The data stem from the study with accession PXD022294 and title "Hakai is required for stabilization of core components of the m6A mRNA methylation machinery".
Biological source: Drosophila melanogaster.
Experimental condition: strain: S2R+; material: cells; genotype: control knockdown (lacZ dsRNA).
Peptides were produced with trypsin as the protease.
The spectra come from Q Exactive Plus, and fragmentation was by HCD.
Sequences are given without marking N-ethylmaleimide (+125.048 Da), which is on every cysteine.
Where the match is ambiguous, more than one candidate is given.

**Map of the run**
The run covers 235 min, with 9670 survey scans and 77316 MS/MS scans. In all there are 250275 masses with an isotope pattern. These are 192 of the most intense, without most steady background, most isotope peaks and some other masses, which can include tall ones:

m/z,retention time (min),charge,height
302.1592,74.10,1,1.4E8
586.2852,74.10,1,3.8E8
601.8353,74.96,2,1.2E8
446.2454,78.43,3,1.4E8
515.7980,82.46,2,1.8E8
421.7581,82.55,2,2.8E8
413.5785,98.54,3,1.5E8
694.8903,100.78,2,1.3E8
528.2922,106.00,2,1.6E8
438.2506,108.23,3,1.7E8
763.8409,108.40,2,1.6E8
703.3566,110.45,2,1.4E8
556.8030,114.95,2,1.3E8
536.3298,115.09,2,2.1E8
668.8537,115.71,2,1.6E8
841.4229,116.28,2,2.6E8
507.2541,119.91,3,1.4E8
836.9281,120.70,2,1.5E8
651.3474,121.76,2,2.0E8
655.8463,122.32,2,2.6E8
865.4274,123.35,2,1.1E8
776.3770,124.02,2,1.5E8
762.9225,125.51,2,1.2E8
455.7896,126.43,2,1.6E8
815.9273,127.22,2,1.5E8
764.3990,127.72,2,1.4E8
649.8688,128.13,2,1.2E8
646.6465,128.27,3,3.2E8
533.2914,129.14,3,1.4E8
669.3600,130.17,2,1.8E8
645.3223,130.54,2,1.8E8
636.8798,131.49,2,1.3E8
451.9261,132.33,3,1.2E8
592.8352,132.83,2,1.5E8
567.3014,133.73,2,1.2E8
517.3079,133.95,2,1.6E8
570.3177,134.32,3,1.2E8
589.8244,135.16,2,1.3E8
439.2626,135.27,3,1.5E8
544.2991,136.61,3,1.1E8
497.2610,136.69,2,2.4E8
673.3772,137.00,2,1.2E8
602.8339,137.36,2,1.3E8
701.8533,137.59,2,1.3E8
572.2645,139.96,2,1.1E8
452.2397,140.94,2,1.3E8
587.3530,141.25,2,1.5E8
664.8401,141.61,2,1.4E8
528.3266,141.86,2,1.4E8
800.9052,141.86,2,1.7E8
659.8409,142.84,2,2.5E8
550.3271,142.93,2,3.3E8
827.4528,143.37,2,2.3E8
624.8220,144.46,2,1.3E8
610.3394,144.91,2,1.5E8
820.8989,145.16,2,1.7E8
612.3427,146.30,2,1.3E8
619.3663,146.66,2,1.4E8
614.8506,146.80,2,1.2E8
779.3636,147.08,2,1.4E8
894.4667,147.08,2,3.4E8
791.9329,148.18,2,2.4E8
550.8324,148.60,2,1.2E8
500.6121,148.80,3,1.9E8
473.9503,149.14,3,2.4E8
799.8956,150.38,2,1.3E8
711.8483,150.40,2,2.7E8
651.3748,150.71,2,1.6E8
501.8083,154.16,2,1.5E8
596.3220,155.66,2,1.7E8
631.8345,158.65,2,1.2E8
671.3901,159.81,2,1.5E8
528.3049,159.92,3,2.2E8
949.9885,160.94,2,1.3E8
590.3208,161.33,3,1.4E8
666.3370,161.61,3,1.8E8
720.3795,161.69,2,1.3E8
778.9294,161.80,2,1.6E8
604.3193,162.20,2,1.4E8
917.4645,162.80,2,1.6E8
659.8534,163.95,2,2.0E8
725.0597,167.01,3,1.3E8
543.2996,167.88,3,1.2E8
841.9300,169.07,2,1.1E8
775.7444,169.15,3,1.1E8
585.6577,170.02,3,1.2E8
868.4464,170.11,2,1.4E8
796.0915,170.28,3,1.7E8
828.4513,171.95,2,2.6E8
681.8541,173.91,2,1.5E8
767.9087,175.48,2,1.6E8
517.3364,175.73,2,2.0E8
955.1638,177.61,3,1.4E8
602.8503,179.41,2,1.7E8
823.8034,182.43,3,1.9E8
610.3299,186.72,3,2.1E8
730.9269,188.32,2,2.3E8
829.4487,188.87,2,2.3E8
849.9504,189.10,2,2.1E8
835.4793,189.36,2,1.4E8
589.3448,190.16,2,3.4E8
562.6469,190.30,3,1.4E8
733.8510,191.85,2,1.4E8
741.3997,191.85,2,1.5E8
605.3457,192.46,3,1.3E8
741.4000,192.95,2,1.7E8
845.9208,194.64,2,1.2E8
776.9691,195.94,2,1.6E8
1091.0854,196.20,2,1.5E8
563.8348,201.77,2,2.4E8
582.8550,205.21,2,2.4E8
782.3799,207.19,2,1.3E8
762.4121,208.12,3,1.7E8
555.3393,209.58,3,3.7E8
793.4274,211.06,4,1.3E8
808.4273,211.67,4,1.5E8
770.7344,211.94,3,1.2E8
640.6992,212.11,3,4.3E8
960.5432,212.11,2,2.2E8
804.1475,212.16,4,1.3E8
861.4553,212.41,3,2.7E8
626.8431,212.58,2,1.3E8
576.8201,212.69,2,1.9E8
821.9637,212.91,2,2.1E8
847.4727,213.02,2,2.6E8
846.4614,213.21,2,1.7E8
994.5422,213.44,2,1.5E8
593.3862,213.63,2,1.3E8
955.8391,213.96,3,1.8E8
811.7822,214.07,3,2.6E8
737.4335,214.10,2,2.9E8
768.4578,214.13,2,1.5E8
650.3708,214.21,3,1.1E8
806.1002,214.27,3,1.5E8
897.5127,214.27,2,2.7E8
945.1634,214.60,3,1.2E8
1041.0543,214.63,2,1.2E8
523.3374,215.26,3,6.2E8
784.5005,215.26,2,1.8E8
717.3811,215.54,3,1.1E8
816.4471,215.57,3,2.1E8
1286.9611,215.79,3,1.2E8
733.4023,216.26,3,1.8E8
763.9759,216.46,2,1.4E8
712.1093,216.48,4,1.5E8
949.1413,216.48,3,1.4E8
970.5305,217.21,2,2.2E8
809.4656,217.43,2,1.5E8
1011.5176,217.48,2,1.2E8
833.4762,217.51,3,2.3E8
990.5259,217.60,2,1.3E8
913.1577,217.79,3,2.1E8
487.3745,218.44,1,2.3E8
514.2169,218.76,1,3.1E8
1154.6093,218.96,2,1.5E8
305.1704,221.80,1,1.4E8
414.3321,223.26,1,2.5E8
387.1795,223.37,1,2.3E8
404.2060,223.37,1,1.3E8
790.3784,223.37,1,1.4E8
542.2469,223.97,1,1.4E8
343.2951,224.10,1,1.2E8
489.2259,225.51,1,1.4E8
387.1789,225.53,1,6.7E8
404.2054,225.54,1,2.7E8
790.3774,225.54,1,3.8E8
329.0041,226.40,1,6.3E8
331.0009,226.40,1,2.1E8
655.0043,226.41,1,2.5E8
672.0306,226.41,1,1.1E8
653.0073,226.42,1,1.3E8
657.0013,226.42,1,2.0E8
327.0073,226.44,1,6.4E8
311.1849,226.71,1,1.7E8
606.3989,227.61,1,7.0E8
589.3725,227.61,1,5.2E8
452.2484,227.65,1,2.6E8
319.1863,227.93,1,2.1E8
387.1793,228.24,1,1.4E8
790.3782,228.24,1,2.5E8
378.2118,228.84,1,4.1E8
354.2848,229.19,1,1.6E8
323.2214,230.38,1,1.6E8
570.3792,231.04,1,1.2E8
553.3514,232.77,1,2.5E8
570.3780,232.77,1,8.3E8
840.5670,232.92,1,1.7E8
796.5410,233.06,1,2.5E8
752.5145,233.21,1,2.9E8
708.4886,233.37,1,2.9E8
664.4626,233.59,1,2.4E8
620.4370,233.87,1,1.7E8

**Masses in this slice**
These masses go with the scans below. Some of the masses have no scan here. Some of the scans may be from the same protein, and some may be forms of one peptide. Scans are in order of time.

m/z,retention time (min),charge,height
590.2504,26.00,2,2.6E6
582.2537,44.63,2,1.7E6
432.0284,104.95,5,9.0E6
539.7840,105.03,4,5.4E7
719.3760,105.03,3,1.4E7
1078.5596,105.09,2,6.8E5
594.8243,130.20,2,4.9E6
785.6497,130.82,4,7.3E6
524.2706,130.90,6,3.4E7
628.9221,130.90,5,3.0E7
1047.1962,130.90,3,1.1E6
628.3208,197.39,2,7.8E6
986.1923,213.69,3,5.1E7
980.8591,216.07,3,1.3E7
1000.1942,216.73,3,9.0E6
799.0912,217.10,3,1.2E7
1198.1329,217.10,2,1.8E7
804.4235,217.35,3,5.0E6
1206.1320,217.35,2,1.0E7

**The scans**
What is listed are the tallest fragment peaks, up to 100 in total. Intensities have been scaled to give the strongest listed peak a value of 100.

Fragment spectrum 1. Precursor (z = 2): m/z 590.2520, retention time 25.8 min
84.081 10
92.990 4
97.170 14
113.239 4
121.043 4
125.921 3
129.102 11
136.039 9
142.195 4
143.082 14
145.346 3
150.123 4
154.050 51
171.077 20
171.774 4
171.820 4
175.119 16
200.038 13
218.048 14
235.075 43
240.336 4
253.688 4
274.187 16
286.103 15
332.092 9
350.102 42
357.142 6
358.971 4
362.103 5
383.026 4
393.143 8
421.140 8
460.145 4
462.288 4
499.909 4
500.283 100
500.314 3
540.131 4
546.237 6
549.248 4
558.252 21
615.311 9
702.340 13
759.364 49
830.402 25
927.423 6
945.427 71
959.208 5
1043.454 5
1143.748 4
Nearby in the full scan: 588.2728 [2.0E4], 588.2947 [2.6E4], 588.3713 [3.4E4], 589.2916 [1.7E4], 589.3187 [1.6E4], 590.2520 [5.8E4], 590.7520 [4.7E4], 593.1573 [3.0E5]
Assigned peaks: {"175.119": "y1", "274.187": "y2", "500.283": "y4", "615.311": "y5", "702.340": "y6", "759.364": "y7", "830.402": "y8", "945.427": "y9", "235.075": "b2", "350.102": "b3", "421.140": "b4", "927.423": "y9-H2O", "171.077": "b2-CH4SO", "286.103": "b3-CH4SO", "332.092": "b3-H2O", "357.142": "b4-CH4SO", "460.145": "b5-H2O", "393.143": "a4", "558.252": "precursor-CH4SO 2+"}
First choice: SM[+15.9949]DAGSDPEVR (99%)
Source protein: FI07923p (Karybeta3, Q9VN44)

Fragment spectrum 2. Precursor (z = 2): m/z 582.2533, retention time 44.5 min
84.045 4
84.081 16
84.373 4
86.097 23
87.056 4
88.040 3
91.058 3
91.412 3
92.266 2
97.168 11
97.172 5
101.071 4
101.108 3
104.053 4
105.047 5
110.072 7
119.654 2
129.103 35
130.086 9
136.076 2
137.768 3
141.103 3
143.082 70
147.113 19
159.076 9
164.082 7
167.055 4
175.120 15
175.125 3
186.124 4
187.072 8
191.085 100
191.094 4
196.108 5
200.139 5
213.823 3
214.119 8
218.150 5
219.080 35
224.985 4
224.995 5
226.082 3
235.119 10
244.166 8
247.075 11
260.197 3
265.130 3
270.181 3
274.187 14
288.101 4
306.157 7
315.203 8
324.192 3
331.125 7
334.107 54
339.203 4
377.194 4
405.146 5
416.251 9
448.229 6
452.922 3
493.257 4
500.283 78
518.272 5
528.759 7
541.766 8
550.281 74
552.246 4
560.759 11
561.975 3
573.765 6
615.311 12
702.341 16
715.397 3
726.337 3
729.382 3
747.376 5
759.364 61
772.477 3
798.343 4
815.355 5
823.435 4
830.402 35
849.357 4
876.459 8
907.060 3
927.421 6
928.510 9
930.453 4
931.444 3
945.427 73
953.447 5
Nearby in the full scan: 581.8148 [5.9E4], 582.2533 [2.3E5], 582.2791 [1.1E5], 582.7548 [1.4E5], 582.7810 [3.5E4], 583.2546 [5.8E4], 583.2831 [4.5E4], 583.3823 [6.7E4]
Relative to scan 1, this peptide measures about 16.00 Da lighter. Recurring here: that scan's y1, y2, y4, y5, y6, y7, y8 and y9. Shifted by that mass: scan 1's b2 to 219.080, b3 to 334.107, b4 to 405.146.
Assigned peaks: {"175.120": "y1", "274.187": "y2", "500.283": "y4", "615.311": "y5", "702.341": "y6", "759.364": "y7", "830.402": "y8", "945.427": "y9", "219.080": "b2", "334.107": "b3", "405.146": "b4", "927.421": "y9-H2O", "191.085": "a2", "159.076": "internal DA-CO", "187.072": "internal DA", "247.075": "internal MD", "331.125": "internal DAGS", "84.045": "immonium E-H2O", "88.040": "immonium D", "104.053": "immonium M"}
First choice: SMDAGSDPEVR (99%)
Source protein: FI07923p (Karybeta3, Q9VN44)

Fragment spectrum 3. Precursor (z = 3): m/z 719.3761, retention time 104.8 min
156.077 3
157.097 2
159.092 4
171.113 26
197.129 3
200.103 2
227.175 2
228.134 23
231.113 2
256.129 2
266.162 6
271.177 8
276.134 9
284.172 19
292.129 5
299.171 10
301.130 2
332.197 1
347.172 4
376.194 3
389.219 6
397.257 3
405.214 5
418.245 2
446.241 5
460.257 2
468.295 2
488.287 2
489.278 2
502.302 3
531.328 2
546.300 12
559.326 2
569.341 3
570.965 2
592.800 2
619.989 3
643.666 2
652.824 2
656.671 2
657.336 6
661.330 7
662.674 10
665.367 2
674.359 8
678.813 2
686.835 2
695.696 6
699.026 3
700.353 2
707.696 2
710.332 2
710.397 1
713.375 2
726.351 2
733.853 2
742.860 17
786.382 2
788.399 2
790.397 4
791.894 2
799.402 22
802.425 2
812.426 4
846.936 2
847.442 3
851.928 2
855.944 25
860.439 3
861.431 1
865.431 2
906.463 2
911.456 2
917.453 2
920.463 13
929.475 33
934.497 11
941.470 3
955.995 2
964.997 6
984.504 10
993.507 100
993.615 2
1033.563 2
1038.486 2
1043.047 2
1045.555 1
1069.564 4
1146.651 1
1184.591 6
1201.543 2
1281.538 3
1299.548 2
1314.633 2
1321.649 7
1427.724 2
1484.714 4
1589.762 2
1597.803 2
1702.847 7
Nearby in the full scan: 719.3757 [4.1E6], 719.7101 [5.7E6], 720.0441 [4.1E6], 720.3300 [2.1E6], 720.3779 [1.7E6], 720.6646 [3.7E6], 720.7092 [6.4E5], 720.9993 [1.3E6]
Assigned peaks: {"284.172": "y2", "397.257": "y3", "468.295": "y4", "569.341": "y5", "812.426": "y7", "941.470": "y8", "1069.564": "y9", "1184.591": "y10", "592.800": "y10 2+", "1321.649": "y11", "661.330": "y11 2+", "1484.714": "y12", "742.860": "y12 2+", "1597.803": "y13", "799.402": "y13 2+", "855.944": "y14 2+", "929.475": "y15 2+", "964.997": "y16 2+", "643.666": "y16 3+", "993.507": "y17 2+", "662.674": "y17 3+", "1043.047": "y18 2+", "695.696": "y18 3+", "171.113": "b2", "228.134": "b3", "299.171": "b4", "446.241": "b5", "559.326": "b6", "266.162": "y2-H2O", "733.853": "y12-H2O 2+", "790.397": "y13-H2O 2+", "846.936": "y14-H2O 2+", "955.995": "y16-H2O 2+", "984.504": "y17-H2O 2+", "271.177": "a4", "418.245": "a5", "531.328": "a6", "713.375": "precursor-H2O 3+", "157.097": "internal VG", "227.175": "internal IL", "276.134": "internal GAF", "301.130": "internal YH", "332.197": "internal AFI", "389.219": "internal GAFI", "847.442": "y14-H2O 2+ 13C"}
First choice: AVGAFILYHDKENETAIHK (99%)
Source protein: FI07923p (Karybeta3, Q9VN44)
Likely co-fragmented peptide: VAQPEHEDYETWQGISNR, 3+, precursor 720.33. Ions: y3 376.194, y4 489.278, y5 546.300, y6 674.359, y7 860.439, b11 1299.548

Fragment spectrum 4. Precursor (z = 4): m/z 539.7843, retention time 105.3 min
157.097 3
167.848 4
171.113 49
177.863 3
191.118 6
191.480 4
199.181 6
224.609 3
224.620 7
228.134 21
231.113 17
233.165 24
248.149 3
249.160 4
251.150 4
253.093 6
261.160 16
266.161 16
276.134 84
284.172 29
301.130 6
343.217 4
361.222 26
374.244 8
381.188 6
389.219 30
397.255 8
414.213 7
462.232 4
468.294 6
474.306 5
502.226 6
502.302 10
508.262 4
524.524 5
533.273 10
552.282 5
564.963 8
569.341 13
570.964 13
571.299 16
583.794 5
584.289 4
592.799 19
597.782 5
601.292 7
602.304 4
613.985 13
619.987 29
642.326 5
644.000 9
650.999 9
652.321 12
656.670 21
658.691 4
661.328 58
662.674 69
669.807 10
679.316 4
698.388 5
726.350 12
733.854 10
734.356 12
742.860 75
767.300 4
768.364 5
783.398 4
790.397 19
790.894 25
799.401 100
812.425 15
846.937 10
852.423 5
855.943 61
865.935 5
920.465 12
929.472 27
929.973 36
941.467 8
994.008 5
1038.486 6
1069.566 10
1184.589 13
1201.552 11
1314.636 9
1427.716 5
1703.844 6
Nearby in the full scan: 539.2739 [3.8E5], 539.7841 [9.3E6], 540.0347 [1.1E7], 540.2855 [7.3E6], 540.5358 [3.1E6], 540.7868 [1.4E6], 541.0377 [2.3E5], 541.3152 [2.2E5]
Same neutral mass as scan 3, at another charge and at about the same time. Shared peaks include scan 3's y10, y10 2+, y11 2+, y12 2+, y13 2+, y14 2+, y15 2+ and y17 3+.
Assigned peaks: {"284.172": "y2", "397.255": "y3", "468.294": "y4", "569.341": "y5", "698.388": "y6", "812.425": "y7", "941.467": "y8", "1069.566": "y9", "1184.589": "y10", "592.799": "y10 2+", "661.328": "y11 2+", "742.860": "y12 2+", "799.401": "y13 2+", "533.273": "y13 3+", "855.943": "y14 2+", "570.964": "y14 3+", "929.472": "y15 2+", "619.987": "y15 3+", "662.674": "y17 3+", "171.113": "b2", "228.134": "b3", "266.161": "y2-H2O", "462.232": "y8-H2O 2+", "583.794": "y10-H2O 2+", "584.289": "y10-NH3 2+", "652.321": "y11-H2O 2+", "733.854": "y12-H2O 2+", "790.397": "y13-H2O 2+", "790.894": "y13-NH3 2+", "846.937": "y14-H2O 2+", "920.465": "y15-H2O 2+", "157.097": "internal VG", "233.165": "internal FI-CO", "251.150": "internal IH", "253.093": "internal HD", "261.160": "internal FI", "276.134": "internal GAF", "301.130": "internal YH", "374.244": "internal FIL", "381.188": "internal HDK", "389.219": "internal GAFI", "414.213": "internal LYH", "571.299": "y14 3+ 13C", "734.356": "y12-H2O 2+ 13C", "929.973": "y15 2+ 13C"}
First choice: AVGAFILYHDKENETAIHK (99%)
Source protein: FI07923p (Karybeta3, Q9VN44)

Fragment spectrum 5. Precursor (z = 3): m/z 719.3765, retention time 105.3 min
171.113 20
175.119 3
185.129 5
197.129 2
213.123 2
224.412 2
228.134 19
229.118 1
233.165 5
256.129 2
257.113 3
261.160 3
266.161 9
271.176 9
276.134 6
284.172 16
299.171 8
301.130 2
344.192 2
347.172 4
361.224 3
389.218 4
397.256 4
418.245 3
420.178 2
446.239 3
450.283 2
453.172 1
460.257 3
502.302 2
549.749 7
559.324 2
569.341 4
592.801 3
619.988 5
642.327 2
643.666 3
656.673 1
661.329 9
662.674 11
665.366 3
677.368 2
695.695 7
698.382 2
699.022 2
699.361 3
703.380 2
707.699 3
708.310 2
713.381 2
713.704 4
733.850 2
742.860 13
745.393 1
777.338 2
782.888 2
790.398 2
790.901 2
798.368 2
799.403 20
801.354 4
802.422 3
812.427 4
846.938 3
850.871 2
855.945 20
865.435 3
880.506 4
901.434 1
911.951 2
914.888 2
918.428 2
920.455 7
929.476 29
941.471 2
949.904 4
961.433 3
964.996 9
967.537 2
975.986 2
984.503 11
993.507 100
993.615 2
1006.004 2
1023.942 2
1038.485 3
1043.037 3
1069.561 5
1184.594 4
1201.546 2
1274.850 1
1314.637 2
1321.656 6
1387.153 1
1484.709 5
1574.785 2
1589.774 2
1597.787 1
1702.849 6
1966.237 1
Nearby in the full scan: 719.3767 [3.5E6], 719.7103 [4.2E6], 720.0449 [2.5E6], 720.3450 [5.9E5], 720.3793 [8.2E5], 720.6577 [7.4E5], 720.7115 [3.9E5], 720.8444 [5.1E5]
The same neutral mass as scan 4, in a different charge state and at about the same time. Shared peaks include that scan's y10, y10 2+, y11 2+, y12 2+, y13 2+, y14 2+, y15 2+ and y17 3+.
Assigned peaks: {"284.172": "y2", "397.256": "y3", "569.341": "y5", "698.382": "y6", "812.427": "y7", "941.471": "y8", "1069.561": "y9", "1184.594": "y10", "592.801": "y10 2+", "1321.656": "y11", "661.329": "y11 2+", "1484.709": "y12", "742.860": "y12 2+", "1597.787": "y13", "799.403": "y13 2+", "855.945": "y14 2+", "929.476": "y15 2+", "964.996": "y16 2+", "643.666": "y16 3+", "993.507": "y17 2+", "662.674": "y17 3+", "1043.037": "y18 2+", "695.695": "y18 3+", "171.113": "b2", "228.134": "b3", "299.171": "b4", "446.239": "b5", "559.324": "b6", "266.161": "y2-H2O", "450.283": "y4-H2O", "733.850": "y12-H2O 2+", "790.398": "y13-H2O 2+", "846.938": "y14-H2O 2+", "984.503": "y17-H2O 2+", "271.176": "a4", "418.245": "a5", "713.704": "precursor-NH3 3+", "185.129": "internal AI", "233.165": "internal FI-CO", "261.160": "internal FI", "276.134": "internal GAF", "301.130": "internal YH", "389.218": "internal GAFI", "790.901": "y13-H2O 2+ 13C"}
First choice: AVGAFILYHDKENETAIHK (99%)
Source protein: FI07923p (Karybeta3, Q9VN44)

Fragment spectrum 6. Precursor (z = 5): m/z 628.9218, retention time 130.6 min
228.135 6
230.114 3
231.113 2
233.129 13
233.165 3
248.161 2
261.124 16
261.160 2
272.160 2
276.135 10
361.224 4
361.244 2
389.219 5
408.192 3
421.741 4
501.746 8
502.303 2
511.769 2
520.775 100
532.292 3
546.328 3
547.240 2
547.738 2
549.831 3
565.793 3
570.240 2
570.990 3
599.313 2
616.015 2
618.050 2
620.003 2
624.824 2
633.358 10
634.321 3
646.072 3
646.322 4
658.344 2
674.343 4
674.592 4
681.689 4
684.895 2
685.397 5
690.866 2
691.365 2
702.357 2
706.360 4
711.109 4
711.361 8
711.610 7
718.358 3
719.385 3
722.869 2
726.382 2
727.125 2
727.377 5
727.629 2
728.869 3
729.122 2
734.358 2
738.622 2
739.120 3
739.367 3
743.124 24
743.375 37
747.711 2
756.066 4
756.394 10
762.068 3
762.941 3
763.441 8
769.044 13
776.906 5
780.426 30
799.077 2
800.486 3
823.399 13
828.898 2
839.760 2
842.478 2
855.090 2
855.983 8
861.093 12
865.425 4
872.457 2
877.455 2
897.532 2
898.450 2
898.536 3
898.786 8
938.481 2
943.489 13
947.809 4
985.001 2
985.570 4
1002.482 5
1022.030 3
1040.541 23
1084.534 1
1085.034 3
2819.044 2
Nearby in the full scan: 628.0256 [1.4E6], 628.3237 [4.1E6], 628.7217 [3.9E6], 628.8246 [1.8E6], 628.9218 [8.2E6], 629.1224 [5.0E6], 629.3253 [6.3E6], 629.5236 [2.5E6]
Assigned peaks: {"532.292": "y4", "718.358": "y6", "865.425": "y7", "1002.482": "y8", "501.746": "y8 2+", "565.793": "y9 2+", "634.321": "y10 2+", "690.866": "y11 2+", "726.382": "y12 2+", "776.906": "y13 2+", "898.450": "y15 2+", "1084.534": "y18 2+", "769.044": "y19 3+", "823.399": "y20 3+", "861.093": "y21 3+", "898.786": "y22 3+", "947.809": "y23 3+", "228.135": "b3", "938.481": "y8-CH4SO", "691.365": "y11 2+ 13C", "1085.034": "y18 2+ 13C"}
First choice: AVGAFILYHDKENETAIHKHFADM[+15.9949]LPR with an M+1 precursor (99%)
Source protein: FI07923p (Karybeta3, Q9VN44)

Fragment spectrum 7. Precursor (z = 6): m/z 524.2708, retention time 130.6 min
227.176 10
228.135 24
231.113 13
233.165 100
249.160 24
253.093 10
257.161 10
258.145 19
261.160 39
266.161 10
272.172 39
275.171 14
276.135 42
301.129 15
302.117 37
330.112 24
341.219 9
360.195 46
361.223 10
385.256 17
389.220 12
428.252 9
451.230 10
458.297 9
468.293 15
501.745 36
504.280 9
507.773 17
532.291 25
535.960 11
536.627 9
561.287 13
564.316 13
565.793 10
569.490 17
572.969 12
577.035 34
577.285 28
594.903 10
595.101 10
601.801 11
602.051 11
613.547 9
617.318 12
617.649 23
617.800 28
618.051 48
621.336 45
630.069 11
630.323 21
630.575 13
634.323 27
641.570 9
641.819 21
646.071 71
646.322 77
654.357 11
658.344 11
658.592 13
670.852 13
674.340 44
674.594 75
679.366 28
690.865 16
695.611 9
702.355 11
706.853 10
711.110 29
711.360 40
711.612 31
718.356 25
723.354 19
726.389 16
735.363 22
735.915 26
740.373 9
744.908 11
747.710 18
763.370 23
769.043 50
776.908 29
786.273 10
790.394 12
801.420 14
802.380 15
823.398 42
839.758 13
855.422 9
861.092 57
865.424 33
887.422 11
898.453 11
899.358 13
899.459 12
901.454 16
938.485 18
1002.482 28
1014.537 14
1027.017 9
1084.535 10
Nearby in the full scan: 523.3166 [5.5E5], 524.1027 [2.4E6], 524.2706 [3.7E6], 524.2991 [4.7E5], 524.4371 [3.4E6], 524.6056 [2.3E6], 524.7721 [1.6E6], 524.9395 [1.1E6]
Assigned peaks: {"272.172": "y2", "385.256": "y3", "532.291": "y4", "718.356": "y6", "865.424": "y7", "1002.482": "y8", "501.745": "y8 2+", "565.793": "y9 2+", "634.323": "y10 2+", "690.865": "y11 2+", "726.389": "y12 2+", "776.908": "y13 2+", "561.287": "y14 3+", "898.453": "y15 2+", "1027.017": "y17 2+", "1084.535": "y18 2+", "723.354": "y18 3+", "769.043": "y19 3+", "823.398": "y20 3+", "861.092": "y21 3+", "228.135": "b3", "468.293": "y4-CH4SO", "654.357": "y6-CH4SO", "938.485": "y8-CH4SO", "744.908": "y13-CH4SO 2+", "276.135": "internal GAF", "389.220": "internal GAFI"}
First choice: AVGAFILYHDKENETAIHKHFADM[+15.9949]LPR with an M+1 precursor (99%)
Source protein: FI07923p (Karybeta3, Q9VN44)

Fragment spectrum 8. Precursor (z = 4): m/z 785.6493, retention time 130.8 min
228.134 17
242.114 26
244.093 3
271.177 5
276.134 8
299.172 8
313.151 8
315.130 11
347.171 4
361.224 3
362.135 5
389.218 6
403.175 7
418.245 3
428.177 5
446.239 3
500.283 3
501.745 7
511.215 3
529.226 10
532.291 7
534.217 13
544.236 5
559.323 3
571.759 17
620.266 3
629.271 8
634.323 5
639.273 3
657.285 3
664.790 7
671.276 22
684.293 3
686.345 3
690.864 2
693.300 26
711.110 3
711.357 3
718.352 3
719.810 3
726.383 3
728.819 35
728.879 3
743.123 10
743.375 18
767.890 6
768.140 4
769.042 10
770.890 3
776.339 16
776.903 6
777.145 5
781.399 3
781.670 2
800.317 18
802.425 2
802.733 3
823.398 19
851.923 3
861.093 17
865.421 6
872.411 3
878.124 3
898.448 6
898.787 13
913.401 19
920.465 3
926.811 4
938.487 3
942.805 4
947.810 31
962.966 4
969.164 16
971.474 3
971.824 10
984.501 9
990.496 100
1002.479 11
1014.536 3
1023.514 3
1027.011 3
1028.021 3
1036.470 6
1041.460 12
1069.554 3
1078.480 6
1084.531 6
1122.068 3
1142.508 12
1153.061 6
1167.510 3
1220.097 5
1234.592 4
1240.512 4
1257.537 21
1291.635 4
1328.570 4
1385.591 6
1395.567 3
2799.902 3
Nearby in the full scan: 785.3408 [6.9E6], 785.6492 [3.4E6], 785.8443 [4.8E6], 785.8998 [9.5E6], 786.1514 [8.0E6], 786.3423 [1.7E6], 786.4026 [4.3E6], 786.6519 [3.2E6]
Compared with scan 4, the neutral mass is about 983.46 Da heavier. Shared peaks include scan 4's b3. Shifted by that mass, divided by the ion's charge: scan 4's y10 2+ to 1084.531 (y18 2+ here), y11 2+ to 1153.061 (y19 2+ here), y12 2+ to 1234.592 (y20 2+ here), y13 3+ to 861.093 (y21 3+ here), y14 3+ to 898.787 (y22 3+ here).
Assigned peaks: {"532.291": "y4", "718.352": "y6", "865.421": "y7", "1002.479": "y8", "501.745": "y8 2+", "634.323": "y10 2+", "690.864": "y11 2+", "726.383": "y12 2+", "776.903": "y13 2+", "898.448": "y15 2+", "962.966": "y16 2+", "1027.011": "y17 2+", "1084.531": "y18 2+", "1153.061": "y19 2+", "769.042": "y19 3+", "1234.592": "y20 2+", "823.398": "y20 3+", "861.093": "y21 3+", "898.787": "y22 3+", "947.810": "y23 3+", "990.496": "y25 3+", "743.123": "y25 4+", "1023.514": "y26 3+", "767.890": "y26 4+", "228.134": "b3", "299.172": "b4", "446.239": "b5", "559.323": "b6", "1069.554": "b19 2+", "938.487": "y8-CH4SO", "271.177": "a4", "418.245": "a5", "781.399": "precursor-NH3 4+", "276.134": "internal GAF", "389.218": "internal GAFI", "743.375": "y25 4+ 13C", "768.140": "y26 4+ 13C"}
First choice: AVGAFILYHDKENETAIHKHFADM[+15.9949]LPR (99%)
Source protein: FI07923p (Karybeta3, Q9VN44)

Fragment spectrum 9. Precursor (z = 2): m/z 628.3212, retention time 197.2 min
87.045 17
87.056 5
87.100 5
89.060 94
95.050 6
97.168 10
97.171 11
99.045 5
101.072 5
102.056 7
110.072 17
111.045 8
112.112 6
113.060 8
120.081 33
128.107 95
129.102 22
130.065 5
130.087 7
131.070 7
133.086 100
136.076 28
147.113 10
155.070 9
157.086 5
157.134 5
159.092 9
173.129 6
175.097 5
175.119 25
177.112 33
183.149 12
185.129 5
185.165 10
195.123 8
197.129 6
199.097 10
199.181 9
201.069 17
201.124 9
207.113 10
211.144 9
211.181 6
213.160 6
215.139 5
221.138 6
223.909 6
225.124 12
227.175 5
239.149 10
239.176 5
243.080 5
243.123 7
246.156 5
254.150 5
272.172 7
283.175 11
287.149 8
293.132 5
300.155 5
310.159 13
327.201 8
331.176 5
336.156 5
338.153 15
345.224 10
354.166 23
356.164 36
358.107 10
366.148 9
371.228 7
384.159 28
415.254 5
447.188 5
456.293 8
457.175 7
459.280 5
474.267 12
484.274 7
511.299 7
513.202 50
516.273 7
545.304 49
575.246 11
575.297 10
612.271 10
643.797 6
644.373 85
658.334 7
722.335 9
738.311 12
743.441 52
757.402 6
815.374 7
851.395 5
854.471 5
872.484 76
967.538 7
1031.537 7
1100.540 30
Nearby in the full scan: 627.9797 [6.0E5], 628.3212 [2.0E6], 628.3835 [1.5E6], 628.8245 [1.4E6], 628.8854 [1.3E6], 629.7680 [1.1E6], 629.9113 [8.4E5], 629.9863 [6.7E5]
Assigned peaks: {"175.119": "y1", "246.156": "y2", "345.224": "y3", "474.267": "y4", "545.304": "y5", "644.373": "y6", "743.441": "y7", "872.484": "y8", "1100.540": "y9", "384.159": "b2", "513.202": "b3", "612.271": "b4", "854.471": "y8-H2O", "366.148": "b2-H2O", "128.107": "a1", "356.164": "a2", "300.155": "internal VAE", "457.175": "internal CEV", "102.056": "immonium E"}
First choice: [+42.0106]-ICEVVAEVAR (85%) / something unlisted (15%)
Source protein: FI07923p (Karybeta3, Q9VN44)

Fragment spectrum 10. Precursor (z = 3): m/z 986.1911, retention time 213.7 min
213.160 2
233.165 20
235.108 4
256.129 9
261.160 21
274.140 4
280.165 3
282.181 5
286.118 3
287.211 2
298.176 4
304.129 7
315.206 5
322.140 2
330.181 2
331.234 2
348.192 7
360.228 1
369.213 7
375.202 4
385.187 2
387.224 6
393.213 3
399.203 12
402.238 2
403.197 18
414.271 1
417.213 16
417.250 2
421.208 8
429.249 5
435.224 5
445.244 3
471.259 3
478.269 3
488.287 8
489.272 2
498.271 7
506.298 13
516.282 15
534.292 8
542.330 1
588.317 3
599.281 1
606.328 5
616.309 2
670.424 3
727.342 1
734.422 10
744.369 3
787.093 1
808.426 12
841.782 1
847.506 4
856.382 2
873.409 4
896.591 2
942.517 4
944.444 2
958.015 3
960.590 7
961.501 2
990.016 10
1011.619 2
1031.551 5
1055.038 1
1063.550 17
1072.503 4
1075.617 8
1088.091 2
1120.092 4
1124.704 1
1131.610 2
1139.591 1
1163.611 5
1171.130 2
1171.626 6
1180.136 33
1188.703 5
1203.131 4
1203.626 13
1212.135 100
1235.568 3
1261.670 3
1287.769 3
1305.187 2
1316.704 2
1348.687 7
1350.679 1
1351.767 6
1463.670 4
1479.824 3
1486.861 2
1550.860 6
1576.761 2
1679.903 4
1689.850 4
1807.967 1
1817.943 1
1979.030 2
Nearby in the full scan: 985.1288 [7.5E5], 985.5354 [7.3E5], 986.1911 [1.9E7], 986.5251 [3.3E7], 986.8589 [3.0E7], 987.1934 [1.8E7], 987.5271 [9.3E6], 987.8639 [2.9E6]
Assigned peaks: {"331.234": "y3", "478.269": "y4", "606.328": "y5", "734.422": "y6", "847.506": "y7", "960.590": "y8", "1075.617": "y9", "1188.703": "y10", "1351.767": "y11", "1479.824": "y12", "1550.860": "y13", "1679.903": "y14", "1807.967": "y15", "961.501": "y16 2+", "1979.030": "y17", "990.016": "y17 2+", "1063.550": "y18 2+", "1120.092": "y19 2+", "1163.611": "y20 2+", "1212.135": "y21 2+", "1261.670": "y22 2+", "1305.187": "y23 2+", "261.160": "b2", "348.192": "b3", "435.224": "b4", "534.292": "b5", "414.271": "y4-CH4SO", "542.330": "y5-CH4SO", "670.424": "y6-CH4SO", "896.591": "y8-CH4SO", "1011.619": "y9-CH4SO", "1124.704": "y10-CH4SO", "1287.769": "y11-CH4SO", "1486.861": "y13-CH4SO", "958.015": "y17-CH4SO 2+", "1031.551": "y18-CH4SO 2+", "1055.038": "y18-NH3 2+", "1088.091": "y19-CH4SO 2+", "1131.610": "y20-CH4SO 2+", "1180.136": "y21-CH4SO 2+", "1203.131": "y21-H2O 2+", "1203.626": "y21-NH3 2+", "330.181": "b3-H2O", "417.213": "b4-H2O", "516.282": "b5-H2O", "233.165": "a2", "506.298": "a5", "235.108": "internal FS", "256.129": "internal SSV-H2O", "274.140": "internal SSV", "280.165": "internal PSI-H2O", "298.176": "internal PSI", "304.129": "internal FSS-H2O", "322.140": "internal FSS", "421.208": "internal FSSV", "445.244": "internal PSIF", "616.309": "internal PSIFGN"}
First choice: IFSSVPSIFGNQEAQYIDLIKQM[+15.9949]LAK (99%)
Source protein: FI07923p (Karybeta3, Q9VN44)

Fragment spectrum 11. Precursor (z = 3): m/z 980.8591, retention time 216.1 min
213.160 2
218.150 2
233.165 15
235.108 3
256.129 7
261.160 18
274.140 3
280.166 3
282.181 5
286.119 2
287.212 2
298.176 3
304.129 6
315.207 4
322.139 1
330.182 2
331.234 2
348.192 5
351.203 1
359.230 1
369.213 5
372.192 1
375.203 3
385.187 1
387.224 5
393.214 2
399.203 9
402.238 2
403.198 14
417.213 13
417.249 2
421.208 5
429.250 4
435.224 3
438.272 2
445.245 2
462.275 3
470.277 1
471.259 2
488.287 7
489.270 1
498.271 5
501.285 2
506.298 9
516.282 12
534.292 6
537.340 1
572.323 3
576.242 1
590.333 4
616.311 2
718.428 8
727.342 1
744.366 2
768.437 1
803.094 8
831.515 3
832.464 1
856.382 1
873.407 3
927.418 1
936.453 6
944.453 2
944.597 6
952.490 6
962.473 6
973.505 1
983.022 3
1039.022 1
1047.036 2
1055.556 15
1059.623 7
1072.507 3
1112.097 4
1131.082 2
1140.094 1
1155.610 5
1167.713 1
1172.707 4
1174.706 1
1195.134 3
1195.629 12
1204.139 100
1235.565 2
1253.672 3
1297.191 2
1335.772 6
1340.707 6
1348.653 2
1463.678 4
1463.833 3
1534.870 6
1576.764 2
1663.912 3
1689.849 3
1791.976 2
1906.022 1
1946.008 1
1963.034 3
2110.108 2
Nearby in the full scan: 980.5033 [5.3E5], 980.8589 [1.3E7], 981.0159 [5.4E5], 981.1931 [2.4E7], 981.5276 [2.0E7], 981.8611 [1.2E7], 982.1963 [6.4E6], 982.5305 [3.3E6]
Compared with scan 10, the neutral mass is about 16.00 Da lighter. Shared peaks include scan 10's b2, b3, b4, b5 and y3. Moved by the same mass: that scan's y4 to 462.275, y5 to 590.333, y6 to 718.428, y7 to 831.515, y8 to 944.597.
Assigned peaks: {"218.150": "y2", "331.234": "y3", "462.275": "y4", "590.333": "y5", "718.428": "y6", "831.515": "y7", "944.597": "y8", "1059.623": "y9", "1172.707": "y10", "1335.772": "y11", "1463.833": "y12", "1534.870": "y13", "1663.912": "y14", "832.464": "y14 2+", "1791.976": "y15", "1906.022": "y16", "1963.034": "y17", "2110.108": "y18", "1055.556": "y18 2+", "1112.097": "y19 2+", "1155.610": "y20 2+", "1204.139": "y21 2+", "1253.672": "y22 2+", "1297.191": "y23 2+", "1340.707": "y24 2+", "261.160": "b2", "348.192": "b3", "435.224": "b4", "534.292": "b5", "445.245": "y4-NH3", "351.203": "y6-NH3 2+", "1946.008": "y17-NH3", "973.505": "y17-NH3 2+", "1047.036": "y18-NH3 2+", "1195.134": "y21-H2O 2+", "1195.629": "y21-NH3 2+", "330.182": "b3-H2O", "417.213": "b4-H2O", "516.282": "b5-H2O", "233.165": "a2", "506.298": "a5", "235.108": "internal FS", "256.129": "internal SSV-H2O", "274.140": "internal SSV", "280.166": "internal PSI-H2O", "298.176": "internal PSI", "304.129": "internal FSS-H2O", "322.139": "internal FSS", "421.208": "internal FSSV", "501.285": "internal IKQM", "616.311": "internal PSIFGN"}
First choice: IFSSVPSIFGNQEAQYIDLIKQMLAK (99%)
Source protein: FI07923p (Karybeta3, Q9VN44)

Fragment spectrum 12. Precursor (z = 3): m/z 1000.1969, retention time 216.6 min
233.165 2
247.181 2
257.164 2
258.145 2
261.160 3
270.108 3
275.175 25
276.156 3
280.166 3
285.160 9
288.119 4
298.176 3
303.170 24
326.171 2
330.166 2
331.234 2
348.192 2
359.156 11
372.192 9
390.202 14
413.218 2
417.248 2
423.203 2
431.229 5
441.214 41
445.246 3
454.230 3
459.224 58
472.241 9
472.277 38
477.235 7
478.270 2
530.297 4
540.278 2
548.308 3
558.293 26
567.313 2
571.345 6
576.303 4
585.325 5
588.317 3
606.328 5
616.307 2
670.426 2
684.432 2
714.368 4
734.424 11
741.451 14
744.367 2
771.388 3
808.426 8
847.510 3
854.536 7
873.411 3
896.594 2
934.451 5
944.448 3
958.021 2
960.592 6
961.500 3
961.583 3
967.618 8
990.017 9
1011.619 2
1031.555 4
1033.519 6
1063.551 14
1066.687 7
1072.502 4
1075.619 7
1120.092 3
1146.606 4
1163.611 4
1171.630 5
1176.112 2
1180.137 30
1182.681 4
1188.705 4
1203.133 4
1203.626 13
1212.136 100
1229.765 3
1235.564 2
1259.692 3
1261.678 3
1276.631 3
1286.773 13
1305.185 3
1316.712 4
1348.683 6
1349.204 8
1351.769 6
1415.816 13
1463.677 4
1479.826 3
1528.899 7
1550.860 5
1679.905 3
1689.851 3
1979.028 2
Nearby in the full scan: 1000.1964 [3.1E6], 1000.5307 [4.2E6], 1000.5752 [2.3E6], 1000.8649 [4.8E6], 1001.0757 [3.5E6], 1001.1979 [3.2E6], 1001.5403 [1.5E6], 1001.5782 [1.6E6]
Compared with scan 10, this peptide measures about 42.02 Da heavier. Recurring here: that scan's y17, y17 2+, y18 2+, y19 2+, y20 2+, y21 2+, y22 2+ and y23 2+. Moved by the same mass: that scan's b2 to 303.170, b3 to 390.202, b4 to 477.235, b5 to 576.303.
Assigned peaks: {"331.234": "y3", "478.270": "y4", "606.328": "y5", "734.424": "y6", "847.510": "y7", "960.592": "y8", "1075.619": "y9", "1188.705": "y10", "1351.769": "y11", "1479.826": "y12", "1550.860": "y13", "1679.905": "y14", "961.500": "y16 2+", "1979.028": "y17", "990.017": "y17 2+", "1063.551": "y18 2+", "1120.092": "y19 2+", "1163.611": "y20 2+", "1212.136": "y21 2+", "1261.678": "y22 2+", "1305.185": "y23 2+", "303.170": "b2", "390.202": "b3", "477.235": "b4", "576.303": "b5", "670.426": "y6-CH4SO", "896.594": "y8-CH4SO", "1011.619": "y9-CH4SO", "958.021": "y17-CH4SO 2+", "1031.555": "y18-CH4SO 2+", "1180.137": "y21-CH4SO 2+", "1203.133": "y21-H2O 2+", "1203.626": "y21-NH3 2+", "285.160": "b2-H2O", "372.192": "b3-H2O", "459.224": "b4-H2O", "558.293": "b5-H2O", "275.175": "a2", "548.308": "a5", "233.165": "internal IF-CO", "261.160": "internal IF", "280.166": "internal PSI-H2O", "298.176": "internal PSI", "348.192": "internal SIF", "445.246": "internal PSIF", "616.307": "internal PSIFGN"}
First choice: [+42.0106]-IFSSVPSIFGNQEAQYIDLIKQM[+15.9949]LAK (85%) / something unlisted (15%)
Source protein: FI07923p (Karybeta3, Q9VN44)

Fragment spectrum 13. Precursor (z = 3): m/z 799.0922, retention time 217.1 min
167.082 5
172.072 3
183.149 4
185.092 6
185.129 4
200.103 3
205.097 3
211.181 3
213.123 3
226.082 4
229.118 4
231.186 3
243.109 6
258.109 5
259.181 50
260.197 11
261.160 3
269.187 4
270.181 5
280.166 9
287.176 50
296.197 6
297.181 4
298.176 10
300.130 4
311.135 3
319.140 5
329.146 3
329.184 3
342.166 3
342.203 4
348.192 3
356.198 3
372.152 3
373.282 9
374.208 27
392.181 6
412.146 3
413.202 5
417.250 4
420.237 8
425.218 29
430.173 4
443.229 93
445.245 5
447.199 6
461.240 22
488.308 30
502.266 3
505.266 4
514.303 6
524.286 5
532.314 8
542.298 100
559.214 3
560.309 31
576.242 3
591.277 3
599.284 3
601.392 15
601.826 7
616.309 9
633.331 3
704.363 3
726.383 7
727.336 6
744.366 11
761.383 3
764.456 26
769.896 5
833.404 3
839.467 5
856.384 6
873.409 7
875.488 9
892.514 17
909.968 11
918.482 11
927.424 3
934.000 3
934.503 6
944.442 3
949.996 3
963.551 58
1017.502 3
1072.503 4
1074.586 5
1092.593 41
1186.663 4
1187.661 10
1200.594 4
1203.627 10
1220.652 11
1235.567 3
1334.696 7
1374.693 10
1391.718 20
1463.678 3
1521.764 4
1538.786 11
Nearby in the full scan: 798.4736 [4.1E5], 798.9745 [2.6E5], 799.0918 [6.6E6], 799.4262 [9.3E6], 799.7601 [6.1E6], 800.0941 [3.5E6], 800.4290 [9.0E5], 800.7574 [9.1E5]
Assigned peaks: {"260.197": "y2", "373.282": "y3", "488.308": "y4", "601.392": "y5", "764.456": "y6", "892.514": "y7", "963.551": "y8", "1092.593": "y9", "1220.652": "y10", "1334.696": "y11", "1391.718": "y12", "1538.786": "y13", "769.896": "y13 2+", "918.482": "y16 2+", "287.176": "b2", "374.208": "b3", "461.240": "b4", "560.309": "b5", "875.488": "y7-NH3", "1074.586": "y9-H2O", "1203.627": "y10-NH3", "601.826": "y10-H2O 2+", "1374.693": "y12-NH3", "1521.764": "y13-NH3", "761.383": "y13-NH3 2+", "909.968": "y16-NH3 2+", "356.198": "b3-H2O", "443.229": "b4-H2O", "542.298": "b5-H2O", "726.383": "b7-H2O", "839.467": "b8-H2O", "259.181": "a2", "532.314": "a5", "167.082": "internal PS-H2O", "172.072": "internal GN", "185.092": "internal PS", "200.103": "internal AQ", "205.097": "internal FG", "229.118": "internal ID", "243.109": "internal NQ", "258.109": "internal QE", "261.160": "internal IF", "280.166": "internal PSI-H2O", "298.176": "internal PSI", "300.130": "internal GNQ", "311.135": "internal QEA-H2O", "319.140": "internal FGN", "329.146": "internal QEA", "342.203": "internal IDL", "348.192": "internal SIF", "372.152": "internal NQE", "392.181": "internal YID", "445.245": "internal PSIF", "447.199": "internal FGNQ", "502.266": "internal PSIFG", "505.266": "internal YIDL", "616.309": "internal PSIFGN"}
First choice: [+26.0157]-IFSSVPSIFGNQEAQYIDLIK (90%)
Source protein: FI07923p (Karybeta3, Q9VN44)

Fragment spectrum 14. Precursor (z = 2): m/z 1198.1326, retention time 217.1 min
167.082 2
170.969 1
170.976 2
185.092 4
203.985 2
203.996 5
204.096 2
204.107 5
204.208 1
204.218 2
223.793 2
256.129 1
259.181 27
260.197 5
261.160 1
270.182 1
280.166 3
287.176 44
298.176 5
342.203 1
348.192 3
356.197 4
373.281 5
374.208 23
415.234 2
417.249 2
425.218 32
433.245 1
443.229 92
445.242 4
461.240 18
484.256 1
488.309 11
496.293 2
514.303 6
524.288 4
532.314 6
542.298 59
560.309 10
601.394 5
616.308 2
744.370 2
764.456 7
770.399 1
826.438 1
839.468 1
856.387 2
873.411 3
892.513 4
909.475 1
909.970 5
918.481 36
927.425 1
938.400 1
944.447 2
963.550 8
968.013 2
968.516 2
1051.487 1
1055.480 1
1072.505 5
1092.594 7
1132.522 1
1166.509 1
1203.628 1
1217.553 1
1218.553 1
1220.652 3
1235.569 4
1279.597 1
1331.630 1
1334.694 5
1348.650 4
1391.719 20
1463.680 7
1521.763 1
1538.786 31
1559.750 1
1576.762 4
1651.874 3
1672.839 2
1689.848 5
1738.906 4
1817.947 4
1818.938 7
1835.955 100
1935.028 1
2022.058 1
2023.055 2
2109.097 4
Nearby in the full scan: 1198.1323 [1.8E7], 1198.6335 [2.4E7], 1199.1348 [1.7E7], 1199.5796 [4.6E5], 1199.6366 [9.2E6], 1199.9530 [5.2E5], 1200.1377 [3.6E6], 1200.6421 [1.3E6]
Same neutral mass as scan 13, in a different charge state and at about the same time. The peaks in common include that scan's y7, y8, y9, y10, y11, y12, y13 and y16 2+.
Assigned peaks: {"260.197": "y2", "373.281": "y3", "488.309": "y4", "601.394": "y5", "764.456": "y6", "892.513": "y7", "963.550": "y8", "1092.594": "y9", "1220.652": "y10", "1334.694": "y11", "1391.719": "y12", "1538.786": "y13", "1651.874": "y14", "826.438": "y14 2+", "1738.906": "y15", "1835.955": "y16", "918.481": "y16 2+", "1935.028": "y17", "968.013": "y17 2+", "2022.058": "y18", "2109.097": "y19", "287.176": "b2", "374.208": "b3", "461.240": "b4", "560.309": "b5", "1203.628": "y10-NH3", "1521.763": "y13-NH3", "1817.947": "y16-H2O", "1818.938": "y16-NH3", "909.475": "y16-H2O 2+", "909.970": "y16-NH3 2+", "356.197": "b3-H2O", "443.229": "b4-H2O", "542.298": "b5-H2O", "839.468": "b8-H2O", "259.181": "a2", "433.245": "a4", "532.314": "a5", "167.082": "internal PS-H2O", "185.092": "internal PS", "261.160": "internal IF", "280.166": "internal PSI-H2O", "298.176": "internal PSI", "342.203": "internal IDL", "348.192": "internal SIF", "445.242": "internal PSIF", "616.308": "internal PSIFGN", "968.516": "y17 2+ 13C", "2023.055": "y18 13C"}
First choice: [+26.0157]-IFSSVPSIFGNQEAQYIDLIK (90%)
Source protein: FI07923p (Karybeta3, Q9VN44)

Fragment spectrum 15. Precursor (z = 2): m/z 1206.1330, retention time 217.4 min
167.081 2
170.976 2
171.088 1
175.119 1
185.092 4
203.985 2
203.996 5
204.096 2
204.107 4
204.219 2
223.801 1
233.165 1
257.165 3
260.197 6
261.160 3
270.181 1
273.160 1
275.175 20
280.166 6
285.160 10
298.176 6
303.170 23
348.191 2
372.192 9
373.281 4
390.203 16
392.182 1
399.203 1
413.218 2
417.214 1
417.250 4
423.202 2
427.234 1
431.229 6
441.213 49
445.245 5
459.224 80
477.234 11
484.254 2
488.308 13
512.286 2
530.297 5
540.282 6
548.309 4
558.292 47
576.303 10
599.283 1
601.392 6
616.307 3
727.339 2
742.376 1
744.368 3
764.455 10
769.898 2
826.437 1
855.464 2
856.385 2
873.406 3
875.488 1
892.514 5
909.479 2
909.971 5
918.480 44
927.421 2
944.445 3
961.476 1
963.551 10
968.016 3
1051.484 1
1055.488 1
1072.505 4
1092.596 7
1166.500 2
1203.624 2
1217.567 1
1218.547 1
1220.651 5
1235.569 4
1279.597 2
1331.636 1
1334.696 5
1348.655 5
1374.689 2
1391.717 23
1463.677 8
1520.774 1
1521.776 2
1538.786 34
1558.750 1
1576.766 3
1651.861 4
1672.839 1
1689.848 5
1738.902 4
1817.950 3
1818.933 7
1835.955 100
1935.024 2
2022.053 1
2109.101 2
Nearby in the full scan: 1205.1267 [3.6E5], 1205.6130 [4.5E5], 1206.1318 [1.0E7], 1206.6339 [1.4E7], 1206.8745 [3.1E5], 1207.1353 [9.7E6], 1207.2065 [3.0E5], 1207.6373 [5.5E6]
Relative to scan 13, this peptide measures about 16.00 Da heavier. Shared peaks include that scan's y8, y9, y10, y11, y12, y13, y13 2+ and y16 2+. Shifted by that mass: scan 13's b2 to 303.170, b3 to 390.203, b4 to 477.234, b5 to 576.303.
Assigned peaks: {"260.197": "y2", "373.281": "y3", "488.308": "y4", "601.392": "y5", "764.455": "y6", "892.514": "y7", "963.551": "y8", "1092.596": "y9", "1220.651": "y10", "1334.696": "y11", "1391.717": "y12", "1538.786": "y13", "769.898": "y13 2+", "1651.861": "y14", "826.437": "y14 2+", "1738.902": "y15", "1835.955": "y16", "918.480": "y16 2+", "1935.024": "y17", "968.016": "y17 2+", "2022.053": "y18", "2109.101": "y19", "303.170": "b2", "390.203": "b3", "477.234": "b4", "576.303": "b5", "875.488": "y7-NH3", "1203.624": "y10-NH3", "1374.689": "y12-NH3", "1520.774": "y13-H2O", "1817.950": "y16-H2O", "1818.933": "y16-NH3", "909.479": "y16-H2O 2+", "909.971": "y16-NH3 2+", "285.160": "b2-H2O", "372.192": "b3-H2O", "459.224": "b4-H2O", "558.292": "b5-H2O", "742.376": "b7-H2O", "855.464": "b8-H2O", "275.175": "a2", "548.309": "a5", "167.081": "internal PS-H2O", "185.092": "internal PS", "233.165": "internal IF-CO", "261.160": "internal IF", "280.166": "internal PSI-H2O", "298.176": "internal PSI", "348.191": "internal SIF", "392.182": "internal YID", "445.245": "internal PSIF", "616.307": "internal PSIFGN"}
First choice: [+42.0106]-IFSSVPSIFGNQEAQYIDLIK (90%)
Source protein: FI07923p (Karybeta3, Q9VN44)

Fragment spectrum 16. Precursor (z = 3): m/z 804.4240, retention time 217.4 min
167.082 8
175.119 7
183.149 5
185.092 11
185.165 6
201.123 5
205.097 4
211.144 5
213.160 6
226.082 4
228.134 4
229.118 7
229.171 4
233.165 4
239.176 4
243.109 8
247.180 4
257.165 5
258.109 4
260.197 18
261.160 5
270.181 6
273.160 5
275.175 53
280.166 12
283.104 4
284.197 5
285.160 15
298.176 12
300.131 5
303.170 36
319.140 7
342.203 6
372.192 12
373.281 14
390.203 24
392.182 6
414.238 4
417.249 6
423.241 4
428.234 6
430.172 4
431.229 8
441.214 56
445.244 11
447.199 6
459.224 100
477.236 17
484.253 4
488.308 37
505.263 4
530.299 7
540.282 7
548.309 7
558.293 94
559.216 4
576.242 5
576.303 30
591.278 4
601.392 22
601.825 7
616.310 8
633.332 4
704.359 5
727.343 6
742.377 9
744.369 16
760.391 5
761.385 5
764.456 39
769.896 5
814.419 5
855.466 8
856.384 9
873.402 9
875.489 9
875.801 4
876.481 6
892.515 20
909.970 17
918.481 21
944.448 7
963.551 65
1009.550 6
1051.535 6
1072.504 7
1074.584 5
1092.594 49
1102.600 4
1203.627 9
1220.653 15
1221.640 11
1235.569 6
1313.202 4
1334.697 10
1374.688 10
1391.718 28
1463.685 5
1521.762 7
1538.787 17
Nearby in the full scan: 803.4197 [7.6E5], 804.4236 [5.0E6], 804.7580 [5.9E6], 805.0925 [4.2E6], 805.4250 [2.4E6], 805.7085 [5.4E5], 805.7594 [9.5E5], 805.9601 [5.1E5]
Same neutral mass as scan 15, in a different charge state and at about the same time. Recurring here: that scan's y8, y9, y10, y11, y12, y13, y13 2+ and y16 2+.
Assigned peaks: {"260.197": "y2", "373.281": "y3", "488.308": "y4", "601.392": "y5", "764.456": "y6", "892.515": "y7", "963.551": "y8", "1092.594": "y9", "1220.653": "y10", "1334.697": "y11", "1391.718": "y12", "1538.787": "y13", "769.896": "y13 2+", "918.481": "y16 2+", "303.170": "b2", "390.203": "b3", "477.236": "b4", "576.303": "b5", "760.391": "b7", "875.489": "y7-NH3", "1074.584": "y9-H2O", "1203.627": "y10-NH3", "601.825": "y10-H2O 2+", "1374.688": "y12-NH3", "1521.762": "y13-NH3", "761.385": "y13-NH3 2+", "909.970": "y16-NH3 2+", "285.160": "b2-H2O", "372.192": "b3-H2O", "459.224": "b4-H2O", "558.293": "b5-H2O", "742.377": "b7-H2O", "855.466": "b8-H2O", "275.175": "a2", "548.309": "a5", "167.082": "internal PS-H2O", "185.092": "internal PS", "201.123": "internal SI", "205.097": "internal FG", "229.118": "internal ID", "233.165": "internal IF-CO", "243.109": "internal NQ", "258.109": "internal QE", "261.160": "internal IF", "280.166": "internal PSI-H2O", "298.176": "internal PSI", "300.131": "internal GNQ", "319.140": "internal FGN", "342.203": "internal IDL", "392.182": "internal YID", "445.244": "internal PSIF", "447.199": "internal FGNQ", "505.263": "internal YIDL", "616.310": "internal PSIFGN"}
First choice: [+42.0106]-IFSSVPSIFGNQEAQYIDLIK (85%) / something unlisted (15%)
Source protein: FI07923p (Karybeta3, Q9VN44)

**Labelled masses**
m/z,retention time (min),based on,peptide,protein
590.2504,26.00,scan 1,SM[+15.9949]DAGSDPEVR,Karybeta3
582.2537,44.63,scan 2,SMDAGSDPEVR,Karybeta3
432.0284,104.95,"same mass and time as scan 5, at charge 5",AVGAFILYHDKENETAIHK,Karybeta3
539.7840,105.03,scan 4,AVGAFILYHDKENETAIHK,Karybeta3
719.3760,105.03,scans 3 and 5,AVGAFILYHDKENETAIHK,Karybeta3
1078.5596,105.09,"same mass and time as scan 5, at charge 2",AVGAFILYHDKENETAIHK,Karybeta3
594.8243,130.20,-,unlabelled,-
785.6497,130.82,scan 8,AVGAFILYHDKENETAIHKHFADM[+15.9949]LPR,Karybeta3
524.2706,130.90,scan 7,AVGAFILYHDKENETAIHKHFADM[+15.9949]LPR with an M+1 precursor,Karybeta3
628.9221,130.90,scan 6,AVGAFILYHDKENETAIHKHFADM[+15.9949]LPR with an M+1 precursor,Karybeta3
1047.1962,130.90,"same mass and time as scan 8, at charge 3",AVGAFILYHDKENETAIHKHFADM[+15.9949]LPR,Karybeta3
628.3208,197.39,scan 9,[+42.0106]-ICEVVAEVAR,Karybeta3
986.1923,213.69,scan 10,IFSSVPSIFGNQEAQYIDLIKQM[+15.9949]LAK,Karybeta3
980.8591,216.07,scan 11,IFSSVPSIFGNQEAQYIDLIKQMLAK,Karybeta3
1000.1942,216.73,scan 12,[+42.0106]-IFSSVPSIFGNQEAQYIDLIKQM[+15.9949]LAK,Karybeta3
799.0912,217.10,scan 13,[+26.0157]-IFSSVPSIFGNQEAQYIDLIK,Karybeta3
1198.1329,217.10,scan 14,[+26.0157]-IFSSVPSIFGNQEAQYIDLIK,Karybeta3
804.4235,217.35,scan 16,[+42.0106]-IFSSVPSIFGNQEAQYIDLIK,Karybeta3
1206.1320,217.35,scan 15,[+42.0106]-IFSSVPSIFGNQEAQYIDLIK,Karybeta3

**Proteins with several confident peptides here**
- Scans 1, 2, 3, 4, 5, 6, 7, 8, 9, 10, 11, 12, 13, 14, 15 and 16: 6 peptides of FI07923p (Karybeta3, Q9VN44). These scans cover residues 106-115, 151-187 and 193-219 of its 1105 residues.